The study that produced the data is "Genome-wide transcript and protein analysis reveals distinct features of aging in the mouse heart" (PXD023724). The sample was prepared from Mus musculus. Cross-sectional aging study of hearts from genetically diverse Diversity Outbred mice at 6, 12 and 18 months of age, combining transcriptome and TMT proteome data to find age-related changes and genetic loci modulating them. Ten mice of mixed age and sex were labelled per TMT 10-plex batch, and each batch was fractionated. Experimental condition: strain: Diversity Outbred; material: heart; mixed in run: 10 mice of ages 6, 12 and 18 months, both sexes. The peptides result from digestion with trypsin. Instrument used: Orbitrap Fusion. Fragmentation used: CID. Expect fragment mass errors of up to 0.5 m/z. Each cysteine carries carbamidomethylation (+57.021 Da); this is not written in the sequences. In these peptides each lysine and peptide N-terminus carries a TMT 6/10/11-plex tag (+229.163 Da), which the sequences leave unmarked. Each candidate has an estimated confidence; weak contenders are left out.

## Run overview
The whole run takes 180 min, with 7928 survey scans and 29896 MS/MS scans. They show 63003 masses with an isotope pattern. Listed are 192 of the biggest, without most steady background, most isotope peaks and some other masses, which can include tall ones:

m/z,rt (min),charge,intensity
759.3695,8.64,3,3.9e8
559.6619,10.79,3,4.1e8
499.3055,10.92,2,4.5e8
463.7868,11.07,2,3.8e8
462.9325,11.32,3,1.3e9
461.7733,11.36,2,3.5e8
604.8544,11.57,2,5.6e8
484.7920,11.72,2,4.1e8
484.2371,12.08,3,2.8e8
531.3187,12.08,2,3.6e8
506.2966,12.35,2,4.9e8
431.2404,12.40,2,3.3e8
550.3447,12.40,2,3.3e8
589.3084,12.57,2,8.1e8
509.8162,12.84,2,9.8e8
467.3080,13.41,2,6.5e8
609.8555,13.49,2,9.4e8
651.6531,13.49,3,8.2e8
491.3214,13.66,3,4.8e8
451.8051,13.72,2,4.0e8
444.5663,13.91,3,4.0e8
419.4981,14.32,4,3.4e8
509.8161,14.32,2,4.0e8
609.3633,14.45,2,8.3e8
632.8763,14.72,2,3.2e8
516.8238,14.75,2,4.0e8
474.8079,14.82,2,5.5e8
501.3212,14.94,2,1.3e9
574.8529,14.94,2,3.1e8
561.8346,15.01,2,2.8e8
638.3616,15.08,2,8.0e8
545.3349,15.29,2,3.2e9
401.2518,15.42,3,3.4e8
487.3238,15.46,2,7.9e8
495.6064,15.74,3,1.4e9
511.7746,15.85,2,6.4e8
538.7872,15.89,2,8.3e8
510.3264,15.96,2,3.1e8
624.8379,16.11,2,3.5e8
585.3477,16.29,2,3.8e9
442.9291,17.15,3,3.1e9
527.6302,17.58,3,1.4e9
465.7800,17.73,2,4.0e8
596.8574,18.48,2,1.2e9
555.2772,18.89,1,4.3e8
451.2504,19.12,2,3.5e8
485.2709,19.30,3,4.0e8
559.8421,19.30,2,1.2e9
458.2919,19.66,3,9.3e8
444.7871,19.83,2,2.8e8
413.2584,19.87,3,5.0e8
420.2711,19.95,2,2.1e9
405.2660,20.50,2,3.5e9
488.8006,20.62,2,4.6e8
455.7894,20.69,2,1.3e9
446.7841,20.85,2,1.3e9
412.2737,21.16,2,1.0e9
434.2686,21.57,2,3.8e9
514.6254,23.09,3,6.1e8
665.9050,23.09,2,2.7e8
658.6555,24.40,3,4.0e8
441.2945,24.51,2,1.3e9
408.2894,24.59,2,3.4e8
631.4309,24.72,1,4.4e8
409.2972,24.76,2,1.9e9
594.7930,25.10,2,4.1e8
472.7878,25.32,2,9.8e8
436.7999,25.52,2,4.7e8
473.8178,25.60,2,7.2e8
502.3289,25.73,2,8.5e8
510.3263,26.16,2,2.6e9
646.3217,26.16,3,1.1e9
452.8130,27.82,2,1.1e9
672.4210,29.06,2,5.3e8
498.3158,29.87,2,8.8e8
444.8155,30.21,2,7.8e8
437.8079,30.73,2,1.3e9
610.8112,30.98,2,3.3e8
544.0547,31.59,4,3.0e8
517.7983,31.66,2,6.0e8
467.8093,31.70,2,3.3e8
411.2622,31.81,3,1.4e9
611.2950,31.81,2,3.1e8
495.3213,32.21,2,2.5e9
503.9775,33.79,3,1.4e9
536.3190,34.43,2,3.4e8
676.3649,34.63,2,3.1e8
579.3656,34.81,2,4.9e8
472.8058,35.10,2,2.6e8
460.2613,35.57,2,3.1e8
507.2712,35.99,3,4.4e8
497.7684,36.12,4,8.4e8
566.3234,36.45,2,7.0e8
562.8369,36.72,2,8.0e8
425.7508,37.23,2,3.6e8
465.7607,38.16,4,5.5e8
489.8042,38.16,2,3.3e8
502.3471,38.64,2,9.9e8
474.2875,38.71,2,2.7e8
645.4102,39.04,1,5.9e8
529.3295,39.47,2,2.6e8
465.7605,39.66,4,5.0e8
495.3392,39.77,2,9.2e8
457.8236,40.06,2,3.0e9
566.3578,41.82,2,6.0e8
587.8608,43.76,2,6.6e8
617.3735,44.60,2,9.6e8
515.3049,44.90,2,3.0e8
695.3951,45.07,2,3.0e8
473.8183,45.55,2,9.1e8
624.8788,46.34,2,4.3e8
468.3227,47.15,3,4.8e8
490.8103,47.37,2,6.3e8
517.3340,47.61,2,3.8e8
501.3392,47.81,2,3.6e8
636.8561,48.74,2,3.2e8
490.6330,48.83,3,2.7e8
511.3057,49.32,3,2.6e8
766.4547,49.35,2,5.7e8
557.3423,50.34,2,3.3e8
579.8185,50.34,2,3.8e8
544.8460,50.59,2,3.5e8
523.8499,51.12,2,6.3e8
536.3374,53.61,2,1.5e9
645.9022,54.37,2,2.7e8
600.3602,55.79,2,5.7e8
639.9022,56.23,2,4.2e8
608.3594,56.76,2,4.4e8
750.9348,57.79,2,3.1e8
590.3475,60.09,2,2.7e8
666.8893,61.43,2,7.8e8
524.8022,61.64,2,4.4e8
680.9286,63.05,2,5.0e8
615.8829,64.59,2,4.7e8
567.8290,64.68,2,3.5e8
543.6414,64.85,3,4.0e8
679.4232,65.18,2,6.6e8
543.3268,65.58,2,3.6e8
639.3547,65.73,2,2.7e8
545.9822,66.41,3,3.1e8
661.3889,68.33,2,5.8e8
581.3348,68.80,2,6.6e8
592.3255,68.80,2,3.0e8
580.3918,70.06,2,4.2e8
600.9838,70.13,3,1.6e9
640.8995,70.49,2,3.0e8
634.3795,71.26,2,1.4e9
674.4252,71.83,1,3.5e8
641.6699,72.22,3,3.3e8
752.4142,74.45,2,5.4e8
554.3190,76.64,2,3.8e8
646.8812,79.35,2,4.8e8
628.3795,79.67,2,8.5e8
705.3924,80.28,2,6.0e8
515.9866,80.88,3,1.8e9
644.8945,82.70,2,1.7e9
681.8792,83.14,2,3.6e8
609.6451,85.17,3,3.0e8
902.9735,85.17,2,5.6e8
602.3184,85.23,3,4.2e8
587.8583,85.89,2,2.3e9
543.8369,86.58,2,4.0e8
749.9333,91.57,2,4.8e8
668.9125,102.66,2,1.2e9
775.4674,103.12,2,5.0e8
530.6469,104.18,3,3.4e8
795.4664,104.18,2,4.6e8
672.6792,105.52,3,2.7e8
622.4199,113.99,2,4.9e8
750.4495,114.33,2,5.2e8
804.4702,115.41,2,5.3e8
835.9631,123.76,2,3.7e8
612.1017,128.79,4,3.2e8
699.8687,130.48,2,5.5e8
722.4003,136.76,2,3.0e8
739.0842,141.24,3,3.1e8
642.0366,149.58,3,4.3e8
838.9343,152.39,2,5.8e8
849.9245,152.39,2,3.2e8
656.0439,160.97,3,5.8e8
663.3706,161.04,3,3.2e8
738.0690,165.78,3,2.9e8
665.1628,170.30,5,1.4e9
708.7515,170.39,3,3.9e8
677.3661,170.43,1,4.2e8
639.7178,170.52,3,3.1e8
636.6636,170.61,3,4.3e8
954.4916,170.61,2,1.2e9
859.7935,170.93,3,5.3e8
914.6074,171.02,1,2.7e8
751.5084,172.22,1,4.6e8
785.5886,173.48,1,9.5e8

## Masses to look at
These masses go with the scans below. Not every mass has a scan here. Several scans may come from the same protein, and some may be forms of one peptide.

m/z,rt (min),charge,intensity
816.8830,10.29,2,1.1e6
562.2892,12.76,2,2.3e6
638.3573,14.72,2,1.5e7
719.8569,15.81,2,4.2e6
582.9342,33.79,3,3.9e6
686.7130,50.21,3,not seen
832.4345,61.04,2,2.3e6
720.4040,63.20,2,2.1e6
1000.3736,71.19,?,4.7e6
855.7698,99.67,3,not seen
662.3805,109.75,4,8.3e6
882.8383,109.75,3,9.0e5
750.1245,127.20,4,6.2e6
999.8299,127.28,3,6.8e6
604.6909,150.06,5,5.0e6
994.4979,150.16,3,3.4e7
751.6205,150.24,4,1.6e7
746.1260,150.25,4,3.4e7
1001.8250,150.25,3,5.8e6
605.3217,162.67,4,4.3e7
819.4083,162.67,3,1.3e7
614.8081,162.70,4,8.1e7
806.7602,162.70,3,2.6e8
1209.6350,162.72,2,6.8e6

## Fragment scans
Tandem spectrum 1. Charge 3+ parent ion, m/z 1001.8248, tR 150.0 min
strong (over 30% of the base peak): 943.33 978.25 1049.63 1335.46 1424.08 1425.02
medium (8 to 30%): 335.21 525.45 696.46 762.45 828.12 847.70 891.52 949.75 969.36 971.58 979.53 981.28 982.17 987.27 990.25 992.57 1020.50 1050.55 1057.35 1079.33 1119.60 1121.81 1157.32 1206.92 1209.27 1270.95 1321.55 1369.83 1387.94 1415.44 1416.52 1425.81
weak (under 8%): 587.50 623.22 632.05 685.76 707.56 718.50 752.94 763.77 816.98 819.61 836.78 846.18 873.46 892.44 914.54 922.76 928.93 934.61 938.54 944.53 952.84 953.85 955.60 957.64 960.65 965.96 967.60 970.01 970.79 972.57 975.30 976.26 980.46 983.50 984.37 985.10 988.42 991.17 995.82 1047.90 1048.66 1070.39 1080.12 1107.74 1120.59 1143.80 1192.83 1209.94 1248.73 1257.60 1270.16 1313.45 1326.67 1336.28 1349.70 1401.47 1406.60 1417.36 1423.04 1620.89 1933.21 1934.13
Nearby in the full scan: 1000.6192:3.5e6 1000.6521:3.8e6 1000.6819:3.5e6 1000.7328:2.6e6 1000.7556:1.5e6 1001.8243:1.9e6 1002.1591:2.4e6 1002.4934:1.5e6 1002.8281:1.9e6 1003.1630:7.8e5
Annotated peaks: y2 = 335.21; y6 = 762.45; y7 = 891.52; y8 = 1020.50; y9 = 1119.60; y16^2 = 978.25; y18^2 = 1079.33; y19^2 = 1143.80; y20^2 = 1209.27; b1 = 587.50; b2 = 718.50; b3 = 847.70; b4 = 934.61; b5 = 1049.63; b5^2 = 525.45; b8^2 = 696.46; b10^2 = 816.98; b12^2 = 943.33; b13^2 = 992.57; b14^2 = 1057.35; b15^2 = 1121.81; b16^2 = 1157.32; b17^2 = 1206.92; b18^2 = 1270.95; b19^2 = 1335.46; b20^2 = 1415.44; y7-18 = 873.46; a3 = 819.61; y7 isotope = 892.44; b5 isotope = 1050.55; y9 isotope = 1120.59
Best hit: KMESDLTQLQTEVEEAVQECR and a sodium ion in place of a proton (+21.982 Da), position not fixed by the fragments
Conf.: fairly confident
Also possible: n/a
From: Myosin-6 (Myh6, Q02566)

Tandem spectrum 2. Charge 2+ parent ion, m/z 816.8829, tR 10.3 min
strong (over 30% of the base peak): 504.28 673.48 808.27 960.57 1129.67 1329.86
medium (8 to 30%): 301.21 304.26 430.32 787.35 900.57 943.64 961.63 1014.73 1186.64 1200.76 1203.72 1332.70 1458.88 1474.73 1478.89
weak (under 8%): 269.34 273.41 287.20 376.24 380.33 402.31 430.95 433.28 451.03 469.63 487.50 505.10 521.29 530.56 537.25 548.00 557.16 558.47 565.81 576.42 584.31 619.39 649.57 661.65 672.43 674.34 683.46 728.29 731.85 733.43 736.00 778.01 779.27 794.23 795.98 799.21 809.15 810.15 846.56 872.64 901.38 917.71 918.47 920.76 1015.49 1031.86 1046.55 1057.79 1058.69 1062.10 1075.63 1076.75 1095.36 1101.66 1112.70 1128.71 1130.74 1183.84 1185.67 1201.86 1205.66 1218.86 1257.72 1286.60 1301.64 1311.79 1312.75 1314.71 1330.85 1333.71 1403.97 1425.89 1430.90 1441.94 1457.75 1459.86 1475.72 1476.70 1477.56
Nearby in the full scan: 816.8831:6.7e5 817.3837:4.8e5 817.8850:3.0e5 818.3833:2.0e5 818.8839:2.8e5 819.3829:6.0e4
Annotated peaks: y2 = 304.26; y3 = 433.28; y4 = 504.28; y5 = 619.39; y6 = 733.43; y7 = 846.56; y8 = 960.57; y9 = 1075.63; y10 = 1203.72; y11 = 1332.70; b1 = 301.21; b2 = 430.32; b3 = 558.47; b4 = 673.48; b5 = 787.35; b6 = 900.57; b7 = 1014.73; b8 = 1129.67; b9 = 1200.76; b10 = 1329.86; b11 = 1458.88; y2-17 = 287.20; y8-17 = 943.64; y10-18 = 1185.67; y10-17 = 1186.64; y11-18 = 1314.71; b8-17 = 1112.70; b10-17 = 1312.75; a2 = 402.31; a6 = 872.64; p-18^2 = 808.27; y4 isotope = 505.10; b4 isotope = 674.34; b6 isotope = 901.38; y8 isotope = 961.63; y9 isotope = 1076.75; b8 isotope = 1130.74; b9 isotope = 1201.86; b10 isotope = 1330.85; y11 isotope = 1333.71; b11 isotope = 1459.86
Best hit: AEQDNLNDAEER
Conf.: confident
Also possible: n/a
From: Myosin-6 (Myh6, Q02566)

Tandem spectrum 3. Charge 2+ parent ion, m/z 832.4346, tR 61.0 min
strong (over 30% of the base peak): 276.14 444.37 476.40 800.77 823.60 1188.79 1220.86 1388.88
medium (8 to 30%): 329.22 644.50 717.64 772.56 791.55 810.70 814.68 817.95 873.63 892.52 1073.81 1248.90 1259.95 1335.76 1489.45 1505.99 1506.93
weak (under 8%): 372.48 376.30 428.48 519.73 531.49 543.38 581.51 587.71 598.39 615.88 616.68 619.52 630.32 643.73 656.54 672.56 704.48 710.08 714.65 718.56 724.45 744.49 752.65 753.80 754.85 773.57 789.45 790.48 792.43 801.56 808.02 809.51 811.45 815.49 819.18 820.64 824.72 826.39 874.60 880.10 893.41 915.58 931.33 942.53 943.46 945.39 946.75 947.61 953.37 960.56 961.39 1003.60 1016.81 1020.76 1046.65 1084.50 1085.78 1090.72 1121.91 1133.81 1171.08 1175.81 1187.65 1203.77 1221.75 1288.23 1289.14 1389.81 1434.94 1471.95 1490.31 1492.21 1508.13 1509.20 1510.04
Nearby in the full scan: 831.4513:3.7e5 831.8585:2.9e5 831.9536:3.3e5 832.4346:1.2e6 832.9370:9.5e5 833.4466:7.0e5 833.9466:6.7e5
Annotated peaks: y2 = 276.14; y4 = 476.40; y6 = 704.48; y7 = 791.55; y8 = 892.52; y11 = 1220.86; y12 = 1335.76; b1 = 329.22; b2 = 444.37; b3 = 531.49; b4 = 644.50; b5 = 772.56; b6 = 873.63; b7 = 960.56; b8 = 1073.81; b9 = 1188.79; b10 = 1259.95; b11 = 1388.88; y9-17 = 1003.60; y11-17 = 1203.77; b12-18 = 1471.95; a5 = 744.49; p-18^2 = 823.60; y7 isotope = 792.43; y8 isotope = 893.41; b7 isotope = 961.39; y11 isotope = 1221.75; b11 isotope = 1389.81
Best hit: VDSLQTSLDAETR
Conf.: confident
Also possible: n/a
From: Myosin-6 (Myh6, Q02566) (or a close relative)

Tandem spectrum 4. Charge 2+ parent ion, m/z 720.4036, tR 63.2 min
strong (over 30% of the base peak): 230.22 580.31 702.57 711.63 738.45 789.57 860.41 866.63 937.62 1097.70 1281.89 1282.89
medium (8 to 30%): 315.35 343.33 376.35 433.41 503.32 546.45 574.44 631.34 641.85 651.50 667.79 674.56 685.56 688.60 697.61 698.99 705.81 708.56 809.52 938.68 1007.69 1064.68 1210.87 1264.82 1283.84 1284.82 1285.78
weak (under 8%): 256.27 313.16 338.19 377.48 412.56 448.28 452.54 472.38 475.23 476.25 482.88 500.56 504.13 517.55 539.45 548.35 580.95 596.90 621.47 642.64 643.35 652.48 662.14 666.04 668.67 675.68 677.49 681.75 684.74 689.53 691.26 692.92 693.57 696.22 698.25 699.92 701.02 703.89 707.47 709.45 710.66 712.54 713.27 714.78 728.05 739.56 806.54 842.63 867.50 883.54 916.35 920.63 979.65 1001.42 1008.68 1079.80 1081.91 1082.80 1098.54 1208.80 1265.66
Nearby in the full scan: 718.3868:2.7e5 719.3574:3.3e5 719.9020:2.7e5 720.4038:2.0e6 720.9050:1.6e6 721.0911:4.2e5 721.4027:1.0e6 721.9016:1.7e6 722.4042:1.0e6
Annotated peaks: y1 = 376.35; y2 = 433.41; y3 = 580.31; y4 = 651.50; y5 = 738.45; y6 = 809.52; y7 = 866.63; y8 = 937.62; y9 = 1097.70; b1 = 343.33; b2 = 503.32; b3 = 574.44; b4 = 631.34; b5 = 702.57; b6 = 789.57; b7 = 860.41; b8 = 1007.69; b9 = 1064.68; y8-17 = 920.63; b7-18 = 842.63; a1 = 315.35; a3 = 546.45; a5 = 674.56; p-18^2 = 711.63; y1 isotope = 377.48; b2 isotope = 504.13; y4 isotope = 652.48; y5 isotope = 739.56; y7 isotope = 867.50; y8 isotope = 938.68; b8 isotope = 1008.68; y9 isotope = 1098.54
Best hit: ICAGASAFGK
Conf.: confident
Also possible: n/a
From: Electron transfer flavoprotein subunit alpha, mitochondrial (Etfa, Q99LC5)

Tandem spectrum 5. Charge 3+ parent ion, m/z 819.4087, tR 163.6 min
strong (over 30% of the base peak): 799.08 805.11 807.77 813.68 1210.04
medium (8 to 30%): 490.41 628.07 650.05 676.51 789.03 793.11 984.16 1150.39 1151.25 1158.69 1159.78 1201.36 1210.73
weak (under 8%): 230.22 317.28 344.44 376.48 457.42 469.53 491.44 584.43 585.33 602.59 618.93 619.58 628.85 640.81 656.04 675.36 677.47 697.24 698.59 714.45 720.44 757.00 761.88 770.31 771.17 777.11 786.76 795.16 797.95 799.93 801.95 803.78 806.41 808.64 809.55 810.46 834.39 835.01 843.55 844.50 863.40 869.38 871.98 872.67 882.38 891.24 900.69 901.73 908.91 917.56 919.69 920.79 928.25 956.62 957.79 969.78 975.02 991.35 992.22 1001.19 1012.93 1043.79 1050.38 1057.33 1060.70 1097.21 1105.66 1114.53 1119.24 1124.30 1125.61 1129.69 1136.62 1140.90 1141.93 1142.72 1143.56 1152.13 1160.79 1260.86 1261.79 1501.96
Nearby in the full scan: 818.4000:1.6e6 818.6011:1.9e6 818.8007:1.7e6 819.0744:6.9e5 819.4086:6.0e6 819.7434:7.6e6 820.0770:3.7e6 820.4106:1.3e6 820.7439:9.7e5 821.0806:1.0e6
Annotated peaks: y1 = 376.48; y3 = 490.41; y4 = 619.58; y5 = 676.51; y7 = 917.56; y10^2 = 650.05; y13^2 = 807.77; y14^2 = 871.98; y17^2 = 1057.33; b2 = 457.42; b4 = 714.45; b5 = 843.55; b6 = 956.62; b8 = 1158.69; b13^2 = 891.24; b14^2 = 919.69; b15^2 = 984.16; p-18^3 = 813.68; y3 isotope = 491.44; y5 isotope = 677.47; b5 isotope = 844.50; b6 isotope = 957.79; b8 isotope = 1159.78
Best hit: NLQEEISDLTEQLGEGGK with a calcium ion in place of two protons (+37.947 Da); the site is not settled
Conf.: fairly confident
Also possible: n/a
From: Myosin-6 (Myh6, Q02566)

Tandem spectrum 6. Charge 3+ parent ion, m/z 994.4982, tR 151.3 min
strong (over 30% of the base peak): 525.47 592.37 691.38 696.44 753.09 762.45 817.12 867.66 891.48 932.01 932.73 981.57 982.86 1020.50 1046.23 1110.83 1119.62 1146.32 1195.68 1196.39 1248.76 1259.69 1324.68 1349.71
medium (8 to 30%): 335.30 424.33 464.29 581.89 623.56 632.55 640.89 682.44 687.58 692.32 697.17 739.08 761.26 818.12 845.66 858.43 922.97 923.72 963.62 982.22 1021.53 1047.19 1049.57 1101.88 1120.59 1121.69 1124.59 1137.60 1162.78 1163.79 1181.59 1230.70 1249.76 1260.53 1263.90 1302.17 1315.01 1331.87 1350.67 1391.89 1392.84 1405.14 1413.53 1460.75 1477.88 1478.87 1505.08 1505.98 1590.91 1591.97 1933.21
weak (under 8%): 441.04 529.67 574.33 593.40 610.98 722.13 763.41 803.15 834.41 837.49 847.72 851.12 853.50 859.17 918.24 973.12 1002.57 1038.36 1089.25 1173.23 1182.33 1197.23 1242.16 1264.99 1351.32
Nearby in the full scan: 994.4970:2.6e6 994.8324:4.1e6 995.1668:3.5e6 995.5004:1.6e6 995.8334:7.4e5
Relative to scan 1, this peptide measures about 21.98 Da lighter. The peaks in common include that scan's b5^2, b8^2, b10^2, y2, y6, y7, y8 and y9. Moved by the same mass, divided by the ion's charge: that scan's b12^2 to 932.01, b13^2 to 981.57, b14^2 to 1046.23, b15^2 to 1110.83, b16^2 to 1146.32.
Annotated peaks: y2 = 335.30; y3 = 464.29; y4 = 592.37; y5 = 691.38; y6 = 762.45; y7 = 891.48; y8 = 1020.50; y9 = 1119.62; y10 = 1248.76; y11 = 1349.71; y12 = 1477.88; y13 = 1590.91; b3 = 847.72; b3^2 = 424.33; b5 = 1049.57; b5^2 = 525.47; b6 = 1162.78; b6^2 = 581.89; b7 = 1263.90; b7^2 = 632.55; b8 = 1391.89; b8^2 = 696.44; b9 = 1505.08; b9^2 = 753.09; b10^2 = 817.12; b11^2 = 867.66; b12^2 = 932.01; b13^2 = 981.57; b14^2 = 1046.23; b15^2 = 1110.83; b16^2 = 1146.32; b17^2 = 1195.68; b18^2 = 1259.69; b19^2 = 1324.68; y4-18 = 574.33; y8-18 = 1002.57; y12-17 = 1460.75; y14-18^2 = 851.12; b15-18^2 = 1101.88; y4 isotope = 593.40; y5 isotope = 692.32; y6 isotope = 763.41; y8 isotope = 1021.53; y9 isotope = 1120.59; b6 isotope = 1163.79; y10 isotope = 1249.76; b7 isotope = 1264.99; y11 isotope = 1350.67; b8 isotope = 1392.84; y12 isotope = 1478.87; b9 isotope = 1505.98; y13 isotope = 1591.97
Best hit: KMESDLTQLQTEVEEAVQECR
Conf.: confident
Also possible: n/a
From: Myosin-6 (Myh6, Q02566)

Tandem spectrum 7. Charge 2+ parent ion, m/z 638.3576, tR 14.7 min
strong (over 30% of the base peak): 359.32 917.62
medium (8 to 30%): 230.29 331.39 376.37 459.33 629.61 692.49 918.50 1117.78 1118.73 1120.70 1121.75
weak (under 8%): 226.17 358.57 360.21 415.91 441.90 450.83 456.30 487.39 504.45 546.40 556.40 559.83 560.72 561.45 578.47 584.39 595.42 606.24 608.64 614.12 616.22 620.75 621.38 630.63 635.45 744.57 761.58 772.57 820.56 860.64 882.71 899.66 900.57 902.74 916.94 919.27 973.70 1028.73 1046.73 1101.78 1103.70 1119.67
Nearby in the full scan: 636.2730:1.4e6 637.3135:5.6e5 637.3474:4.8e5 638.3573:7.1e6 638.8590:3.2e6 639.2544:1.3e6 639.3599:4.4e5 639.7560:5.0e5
Annotated peaks: y1 = 376.37; y2 = 504.45; y3 = 635.45; y4 = 692.49; y6 = 917.62; y6^2 = 459.33; b1 = 359.32; b3 = 584.39; b5 = 772.57; y2-17 = 487.39; a1 = 331.39; p-18^2 = 629.61; b1 isotope = 360.21; y6 isotope = 918.50
Best hit: EPQGMQK
Conf.: confident
Also possible: n/a
From: Muscular LMNA-interacting protein (Mlip, Q5FW52)

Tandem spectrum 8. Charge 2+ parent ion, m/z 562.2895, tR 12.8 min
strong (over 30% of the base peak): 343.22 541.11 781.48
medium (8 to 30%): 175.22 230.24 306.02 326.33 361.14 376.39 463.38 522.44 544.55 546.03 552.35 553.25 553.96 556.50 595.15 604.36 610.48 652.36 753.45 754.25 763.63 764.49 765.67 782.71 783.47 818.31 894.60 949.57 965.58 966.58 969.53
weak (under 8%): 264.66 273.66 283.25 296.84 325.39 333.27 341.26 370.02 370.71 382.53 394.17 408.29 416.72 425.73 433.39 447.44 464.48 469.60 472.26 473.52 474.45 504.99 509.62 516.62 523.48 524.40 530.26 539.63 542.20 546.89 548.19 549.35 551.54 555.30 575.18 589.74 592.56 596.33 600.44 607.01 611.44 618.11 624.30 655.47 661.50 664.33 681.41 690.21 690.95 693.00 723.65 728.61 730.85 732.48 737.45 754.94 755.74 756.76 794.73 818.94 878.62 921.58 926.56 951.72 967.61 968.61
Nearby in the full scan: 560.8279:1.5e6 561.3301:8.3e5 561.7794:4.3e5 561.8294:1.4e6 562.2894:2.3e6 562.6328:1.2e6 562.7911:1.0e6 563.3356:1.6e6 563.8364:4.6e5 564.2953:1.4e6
Annotated peaks: y1 = 175.22; y3 = 343.22; y4 = 472.26; y5 = 600.44; b1 = 361.14; b2 = 524.40; b3 = 652.36; b4 = 781.48; b5 = 878.62; b6 = 949.57; y3-17 = 326.33; a1 = 333.27; y6 or b4-18 = 763.63; p-18^2 = 553.25
Best hit: MYQEPAR
Conf.: fairly confident
Also possible: n/a
From: Deoxyguanosine kinase, mitochondrial (Dguok, Q9QX60)

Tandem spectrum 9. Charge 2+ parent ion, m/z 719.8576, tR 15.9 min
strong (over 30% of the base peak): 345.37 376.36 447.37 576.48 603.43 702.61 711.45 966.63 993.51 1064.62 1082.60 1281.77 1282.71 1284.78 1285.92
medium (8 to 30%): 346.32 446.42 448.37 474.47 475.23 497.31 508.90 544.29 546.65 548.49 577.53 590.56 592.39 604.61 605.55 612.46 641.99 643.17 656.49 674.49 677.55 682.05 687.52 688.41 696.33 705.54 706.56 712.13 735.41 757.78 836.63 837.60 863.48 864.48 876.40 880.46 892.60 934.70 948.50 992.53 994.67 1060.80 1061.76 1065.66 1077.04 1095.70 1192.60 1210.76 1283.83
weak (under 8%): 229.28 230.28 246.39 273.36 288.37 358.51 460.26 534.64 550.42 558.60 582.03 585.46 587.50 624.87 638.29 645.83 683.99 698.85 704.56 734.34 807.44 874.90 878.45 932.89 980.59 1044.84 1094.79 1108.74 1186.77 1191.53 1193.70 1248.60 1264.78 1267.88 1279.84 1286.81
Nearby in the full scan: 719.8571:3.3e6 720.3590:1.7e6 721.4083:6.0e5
Annotated peaks: y1 = 376.36; y2 = 447.37; y3 = 576.48; y4 = 705.54; y5 = 836.63; b1 = 345.37; b3 = 603.43; b4 = 734.34; b5 = 863.48; b6 = 992.53; y4-18 = 687.52; b3-18 = 585.46; a2 = 446.42; b2 or y6-18^2 = 474.47; y2 isotope = 448.37; y3 isotope = 577.53; b3 isotope = 604.61
Best hit: DEEMEQ(deam)AK
Conf.: confident
Also possible: n/a
From: Myosin-6 (Myh6, Q02566) (or a close relative)

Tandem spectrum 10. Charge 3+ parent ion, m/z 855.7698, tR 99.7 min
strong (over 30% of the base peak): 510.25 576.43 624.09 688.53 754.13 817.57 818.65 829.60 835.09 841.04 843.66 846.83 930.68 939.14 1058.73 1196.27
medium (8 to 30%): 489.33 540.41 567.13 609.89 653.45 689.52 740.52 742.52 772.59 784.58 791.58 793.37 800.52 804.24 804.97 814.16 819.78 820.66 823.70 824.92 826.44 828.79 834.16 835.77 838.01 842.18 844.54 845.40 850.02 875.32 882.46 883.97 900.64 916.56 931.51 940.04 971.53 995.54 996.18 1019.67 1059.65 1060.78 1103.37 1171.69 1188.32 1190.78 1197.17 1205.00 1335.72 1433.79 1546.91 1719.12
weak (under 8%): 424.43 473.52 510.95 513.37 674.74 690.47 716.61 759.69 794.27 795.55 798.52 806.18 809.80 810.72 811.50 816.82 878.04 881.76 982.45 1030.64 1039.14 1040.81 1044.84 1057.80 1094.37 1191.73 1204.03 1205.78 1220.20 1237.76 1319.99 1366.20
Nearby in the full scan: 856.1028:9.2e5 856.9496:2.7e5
Annotated peaks: y4 = 489.33; y5 = 576.43; y6 = 689.52; y7 = 817.57; y8 = 930.68; y10 = 1190.78; y12 = 1433.79; y13 = 1546.91; b3^2 = 424.43; b5 = 1019.67; b5^2 = 510.25; b6^2 = 567.13; b7^2 = 624.09; b8^2 = 688.53; b9^2 = 754.13; b10^2 = 818.65; b11^2 = 875.32; b12^2 = 939.14; b13^2 = 995.54; b14^2 = 1039.14; b15^2 = 1103.37; b17^2 = 1196.27; y7-17 = 800.52; b3-18 = 829.60; b15-18^2 = 1094.37; p-18^3 = 850.02; y6 isotope = 690.47; y8 isotope = 931.51; y10 isotope = 1191.73
Best hit: KMEGDLNEMEIQLSQAN(deam)R
Conf.: fairly confident
Also possible: KMEGDLNEMEIQLSQ(deam)ANR (doubtful)
From: Myosin-6 (Myh6, Q02566)

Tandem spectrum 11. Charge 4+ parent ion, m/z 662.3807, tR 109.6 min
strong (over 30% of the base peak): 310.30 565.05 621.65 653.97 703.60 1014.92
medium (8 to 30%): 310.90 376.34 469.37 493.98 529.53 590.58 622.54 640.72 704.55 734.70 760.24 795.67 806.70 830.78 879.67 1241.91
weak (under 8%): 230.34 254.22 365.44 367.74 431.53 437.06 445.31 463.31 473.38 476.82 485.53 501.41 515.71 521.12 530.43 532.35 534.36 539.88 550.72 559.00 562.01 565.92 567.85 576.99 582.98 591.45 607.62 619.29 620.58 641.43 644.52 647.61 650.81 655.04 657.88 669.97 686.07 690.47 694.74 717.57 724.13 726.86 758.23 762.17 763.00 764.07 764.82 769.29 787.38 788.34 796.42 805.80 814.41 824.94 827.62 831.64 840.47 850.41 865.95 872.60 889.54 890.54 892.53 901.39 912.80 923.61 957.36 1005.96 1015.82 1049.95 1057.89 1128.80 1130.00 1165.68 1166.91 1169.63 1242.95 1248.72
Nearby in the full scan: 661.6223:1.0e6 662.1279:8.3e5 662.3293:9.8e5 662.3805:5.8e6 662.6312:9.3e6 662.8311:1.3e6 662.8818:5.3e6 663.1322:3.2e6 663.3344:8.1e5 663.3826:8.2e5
Annotated peaks: y1 = 376.34; y3^2 = 310.30; y8^2 = 590.58; y10^2 = 703.60; y10^3 = 469.37; y11^2 = 760.24; y12^2 = 795.67; y14^2 = 879.67; b5 = 889.54; b6^2 = 493.98; b7 = 1057.89; b7^2 = 529.53; b8 = 1128.80; b8^2 = 565.05; b9 = 1241.91; b9^2 = 621.65; b16^2 = 1014.92; b3-18 = 644.52; b11^2 or y4 = 734.70; y13^2 or y5-17 = 830.78; b9 isotope = 1242.95
Best hit: YRILNPAAIPEGQFIDSRK
Conf.: confident
Also possible: n/a
From: Myosin-6 (Myh6, Q02566) (or a close relative)

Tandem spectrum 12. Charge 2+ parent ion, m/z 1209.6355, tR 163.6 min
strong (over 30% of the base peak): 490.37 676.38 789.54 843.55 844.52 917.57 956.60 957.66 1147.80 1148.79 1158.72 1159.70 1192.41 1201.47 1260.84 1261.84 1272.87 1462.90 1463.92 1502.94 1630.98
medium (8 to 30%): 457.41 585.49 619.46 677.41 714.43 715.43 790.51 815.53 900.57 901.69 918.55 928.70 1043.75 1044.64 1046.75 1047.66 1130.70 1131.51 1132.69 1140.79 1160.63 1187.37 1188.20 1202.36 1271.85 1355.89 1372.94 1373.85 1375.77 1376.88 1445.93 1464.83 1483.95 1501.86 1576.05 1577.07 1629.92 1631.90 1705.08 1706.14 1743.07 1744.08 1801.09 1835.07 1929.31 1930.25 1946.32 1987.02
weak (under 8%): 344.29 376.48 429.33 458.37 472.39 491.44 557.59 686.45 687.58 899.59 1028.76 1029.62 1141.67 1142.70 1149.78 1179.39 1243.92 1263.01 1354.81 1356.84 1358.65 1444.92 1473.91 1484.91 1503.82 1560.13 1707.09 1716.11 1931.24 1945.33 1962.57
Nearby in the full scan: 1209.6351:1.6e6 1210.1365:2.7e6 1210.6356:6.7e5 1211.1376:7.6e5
Against scan 5, this peptide measures about 37.95 Da lighter. Shared peaks include that scan's b5, b6, b8, y1, y3, y4, y5 and y7.
Annotated peaks: y1 = 376.48; y3 = 490.37; y4 = 619.46; y5 = 676.38; y6 = 789.54; y7 = 917.57; y8 = 1046.75; y9 = 1147.80; y10 = 1260.84; y11 = 1375.77; y12 = 1462.90; y13 = 1576.05; y14 = 1705.08; b1 = 344.29; b2 = 457.41; b3 = 585.49; b4 = 714.43; b5 = 843.55; b6 = 956.60; b7 = 1043.75; b8 = 1158.72; b9 = 1271.85; b10 = 1372.94; b11 = 1501.86; b12 = 1629.92; b13 = 1743.07; y3-18 = 472.39; y7-18 = 899.59; y7-17 = 900.57; y8-18 = 1028.76; y8-17 = 1029.62; y11-17 = 1358.65; y12-18 = 1444.92; b8-18 = 1140.79; b10-18 = 1354.81; b10-17 = 1355.89; b11-18 = 1483.95; a2 = 429.33; a3 = 557.59; a4 = 686.45; a5 = 815.53; a6 = 928.70; a11 = 1473.91; a8 or y9-17 = 1130.70; y3 isotope = 491.44; y5 isotope = 677.41; b4 isotope = 715.43; y6 isotope = 790.51; b5 isotope = 844.52; y7 isotope = 918.55; b6 isotope = 957.66; b7 isotope = 1044.64; b8 isotope = 1159.70; b10-17 isotope = 1356.84; b10 isotope = 1373.85; y12 isotope = 1463.92
Best hit: NLQEEISDLTEQLGEGGK
Conf.: confident
Also possible: n/a
From: Myosin-6 (Myh6, Q02566)

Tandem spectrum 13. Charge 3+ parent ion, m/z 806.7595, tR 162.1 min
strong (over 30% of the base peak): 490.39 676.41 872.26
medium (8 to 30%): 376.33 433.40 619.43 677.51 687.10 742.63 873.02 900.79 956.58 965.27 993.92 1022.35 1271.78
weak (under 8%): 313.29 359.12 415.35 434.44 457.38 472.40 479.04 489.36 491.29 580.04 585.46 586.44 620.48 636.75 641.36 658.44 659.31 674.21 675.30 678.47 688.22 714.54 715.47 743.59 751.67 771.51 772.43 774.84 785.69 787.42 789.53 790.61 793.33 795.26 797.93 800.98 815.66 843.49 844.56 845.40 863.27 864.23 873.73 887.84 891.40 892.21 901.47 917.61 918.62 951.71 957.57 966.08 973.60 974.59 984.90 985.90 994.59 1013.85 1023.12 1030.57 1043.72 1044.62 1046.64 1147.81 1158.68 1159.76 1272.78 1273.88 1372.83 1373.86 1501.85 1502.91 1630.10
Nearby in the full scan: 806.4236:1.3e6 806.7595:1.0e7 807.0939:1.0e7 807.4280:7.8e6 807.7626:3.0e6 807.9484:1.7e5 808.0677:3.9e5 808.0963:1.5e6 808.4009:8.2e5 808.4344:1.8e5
Same neutral mass as scan 12, in a different charge state, but 2 min earlier. Recurring here: scan 12's b9, b10, b11, y1, y3, y4, y5 and y6.
Annotated peaks: y1 = 376.33; y2 = 433.40; y3 = 490.39; y4 = 619.43; y5 = 676.41; y6 = 789.53; b4 = 714.54; b5 = 843.49; b6 = 956.58; b7 = 1043.72; b8 = 1158.68; b9 = 1271.78; b10 = 1372.83; b10^2 = 687.10; b11 = 1501.85; b11^2 = 751.67; b12^2 = 815.66; b13^2 = 872.26; b14^2 = 900.79; b15^2 = 965.27; b16^2 = 993.92; b17^2 = 1022.35; y5-18 = 658.44; b11-18^2 = 742.63; y2 isotope = 434.44; y3 isotope = 491.29; y4 isotope = 620.48; y5-18 isotope = 659.31; y5 isotope = 677.51; y6 isotope = 790.61; b5 isotope = 844.56; b6 isotope = 957.57; b7 isotope = 1044.62; b8 isotope = 1159.76; b9 isotope = 1272.78
Best hit: NLQEEISDLTEQLGEGGK
Conf.: confident
Also possible: n/a
From: Myosin-6 (Myh6, Q02566)

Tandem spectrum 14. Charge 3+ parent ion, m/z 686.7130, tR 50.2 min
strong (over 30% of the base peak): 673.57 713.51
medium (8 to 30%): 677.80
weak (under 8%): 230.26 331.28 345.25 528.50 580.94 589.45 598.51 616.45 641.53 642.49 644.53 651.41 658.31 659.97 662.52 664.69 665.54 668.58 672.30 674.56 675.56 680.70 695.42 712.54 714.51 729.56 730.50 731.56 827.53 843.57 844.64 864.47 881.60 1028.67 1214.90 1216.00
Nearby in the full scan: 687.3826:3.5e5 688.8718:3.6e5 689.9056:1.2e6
Annotated peaks: y6 = 730.50; y12^2 = 673.57; b1 = 331.28; y6-18 = 712.54; b5-18 = 695.42; b5 or b12^2 = 713.51
Best hit: TPVADPAPPRPPPYTPR
Conf.: fairly confident
Also possible: n/a
From: DnaJ homolog subfamily C member 30, mitochondrial (Dnajc30, P59041)

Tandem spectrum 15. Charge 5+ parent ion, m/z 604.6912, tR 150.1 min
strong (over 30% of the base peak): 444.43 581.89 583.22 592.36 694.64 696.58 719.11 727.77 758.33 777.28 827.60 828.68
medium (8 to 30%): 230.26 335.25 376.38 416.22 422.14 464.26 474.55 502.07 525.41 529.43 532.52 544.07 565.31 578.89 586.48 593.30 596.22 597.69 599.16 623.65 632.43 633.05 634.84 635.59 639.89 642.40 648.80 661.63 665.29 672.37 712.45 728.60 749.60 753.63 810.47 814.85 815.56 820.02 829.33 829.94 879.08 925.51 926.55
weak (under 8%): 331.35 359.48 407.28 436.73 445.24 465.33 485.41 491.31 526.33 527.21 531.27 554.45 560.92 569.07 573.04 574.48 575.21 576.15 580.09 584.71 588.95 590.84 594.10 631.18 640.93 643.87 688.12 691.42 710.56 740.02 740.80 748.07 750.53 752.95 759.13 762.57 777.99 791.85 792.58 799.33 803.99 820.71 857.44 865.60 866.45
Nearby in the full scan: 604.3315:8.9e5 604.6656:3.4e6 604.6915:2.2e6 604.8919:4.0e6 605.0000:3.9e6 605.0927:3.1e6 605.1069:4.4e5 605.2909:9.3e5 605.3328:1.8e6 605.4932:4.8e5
Against scan 6, the neutral mass is about 37.95 Da heavier. Shared peaks include that scan's b5^2, b6^2, b7^2, b8^2, y2, y3, y4 and y5.
Annotated peaks: y2 = 335.25; y3 = 464.26; y4 = 592.36; y5 = 691.42; y10^2 = 643.87; y11^2 = 694.64; y12^2 = 758.33; y13^2 = 814.85; y14^2 = 879.08; b5^2 = 525.41; b6^2 = 581.89; b7^2 = 632.43; b8^2 = 696.58; y4 isotope = 593.30
Best hit: KMESDLTQLQTEVEEAVQECR and a calcium ion in place of two protons (+37.947 Da), position not fixed by the fragments
Conf.: fairly confident
Also possible: n/a
From: Myosin-6 (Myh6, Q02566)

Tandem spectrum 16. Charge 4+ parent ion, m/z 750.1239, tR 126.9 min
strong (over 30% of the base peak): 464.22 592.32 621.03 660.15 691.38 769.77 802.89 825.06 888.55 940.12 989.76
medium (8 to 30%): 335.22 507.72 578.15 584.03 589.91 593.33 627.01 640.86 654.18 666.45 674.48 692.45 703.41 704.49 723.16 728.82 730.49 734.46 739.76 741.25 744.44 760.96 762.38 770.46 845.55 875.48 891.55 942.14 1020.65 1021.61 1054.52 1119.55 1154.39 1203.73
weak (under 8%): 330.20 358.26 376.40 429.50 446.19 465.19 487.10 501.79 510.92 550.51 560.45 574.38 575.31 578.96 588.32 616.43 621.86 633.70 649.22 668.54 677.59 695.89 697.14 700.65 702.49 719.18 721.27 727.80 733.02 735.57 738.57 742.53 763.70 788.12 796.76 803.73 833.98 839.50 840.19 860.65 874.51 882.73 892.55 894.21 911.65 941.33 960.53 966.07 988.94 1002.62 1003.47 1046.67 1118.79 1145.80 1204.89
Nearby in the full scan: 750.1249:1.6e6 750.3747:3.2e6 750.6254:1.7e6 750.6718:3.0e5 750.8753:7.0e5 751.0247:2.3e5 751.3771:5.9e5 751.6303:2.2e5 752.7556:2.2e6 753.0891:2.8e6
Against scan 6, this peptide measures about 15.99 Da heavier. Recurring here: scan 6's y2, y3, y4, y5, y6, y7, y8 and y9. Shifted by that mass, divided by the ion's charge: scan 6's b6^2 to 589.91, b8^2 to 704.49, b9^2 to 760.96, b10^2 to 825.06, b11^2 to 875.48.
Annotated peaks: y2 = 335.22; y3 = 464.22; y4 = 592.32; y5 = 691.38; y6 = 762.38; y7 = 891.55; y8 = 1020.65; y9 = 1119.55; y12^2 = 739.76; b2 = 734.46; b6^2 = 589.91; b8^2 = 704.49; b9^2 = 760.96; b10^2 = 825.06; b11^2 = 875.48; b12^2 = 940.12; b13^2 = 989.76; b14^2 = 1054.52; b16^2 = 1154.39; b17^2 = 1203.73; y4-17 = 575.31; y6-18 = 744.44; y11-18^2 = 666.45; y12-18^2 = 730.49; b3-18 = 845.55; y3 isotope = 465.19; y4 isotope = 593.33; y5 isotope = 692.45; b2 isotope = 735.57; y7 isotope = 892.55; y8 isotope = 1021.61
Best hit: KM(ox)ESDLTQLQTEVEEAVQECR
Conf.: confident
Also possible: n/a
From: Myosin-6 (Myh6, Q02566)

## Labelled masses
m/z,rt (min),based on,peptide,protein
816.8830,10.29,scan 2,AEQDNLNDAEER,Myh6
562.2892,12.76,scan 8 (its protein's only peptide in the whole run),MYQEPAR,Dguok (rests on one peptide)
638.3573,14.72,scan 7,EPQGMQK,Mlip
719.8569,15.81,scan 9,DEEMEQ(deam)AK,Myh6 (or a close relative)
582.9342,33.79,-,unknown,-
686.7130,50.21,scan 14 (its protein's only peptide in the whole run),TPVADPAPPRPPPYTPR,Dnajc30 (rests on one peptide)
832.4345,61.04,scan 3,VDSLQTSLDAETR,Myh6 (or a close relative)
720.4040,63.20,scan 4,ICAGASAFGK,Etfa
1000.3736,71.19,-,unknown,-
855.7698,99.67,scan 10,KMEGDLNEMEIQLSQAN(deam)R (site uncertain),Myh6
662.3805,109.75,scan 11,YRILNPAAIPEGQFIDSRK,Myh6 (or a close relative)
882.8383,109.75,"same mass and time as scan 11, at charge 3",YRILNPAAIPEGQFIDSRK,Myh6 (or a close relative)
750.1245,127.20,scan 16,KM(ox)ESDLTQLQTEVEEAVQECR,Myh6
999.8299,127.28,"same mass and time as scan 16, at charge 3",KM(ox)ESDLTQLQTEVEEAVQECR,Myh6
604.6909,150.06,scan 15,"KMESDLTQLQTEVEEAVQECR, carrying a calcium ion in place of two protons (+37.947 Da) at an undetermined site",Myh6
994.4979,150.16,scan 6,KMESDLTQLQTEVEEAVQECR,Myh6
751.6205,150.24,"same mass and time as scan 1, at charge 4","KMESDLTQLQTEVEEAVQECR plus a sodium ion in place of a proton (+21.982 Da), site not determined",Myh6
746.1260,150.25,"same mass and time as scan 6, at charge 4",KMESDLTQLQTEVEEAVQECR,Myh6
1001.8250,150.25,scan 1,"KMESDLTQLQTEVEEAVQECR and a sodium ion in place of a proton (+21.982 Da), position not fixed by the fragments",Myh6
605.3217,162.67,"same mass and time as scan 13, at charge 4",NLQEEISDLTEQLGEGGK,Myh6
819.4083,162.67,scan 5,"NLQEEISDLTEQLGEGGK, carrying a calcium ion in place of two protons (+37.947 Da) at an undetermined site",Myh6
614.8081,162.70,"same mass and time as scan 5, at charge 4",NLQEEISDLTEQLGEGGK + a calcium ion in place of two protons (+37.947 Da) (site open),Myh6
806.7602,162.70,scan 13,NLQEEISDLTEQLGEGGK,Myh6
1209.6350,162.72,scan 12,NLQEEISDLTEQLGEGGK,Myh6

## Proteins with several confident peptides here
- Scans 1, 2, 3, 5, 6, 9, 10, 11, 12, 13, 15 and 16: 7 peptides of Myosin-6 (Myh6, Q02566). These scans cover residues 724-742, 895-906, 1506-1523, 1582-1589, 1596-1608, 1619-1636 and 1731-1751 of its 1938 residues. 3 of the peptides could also come from a close relative.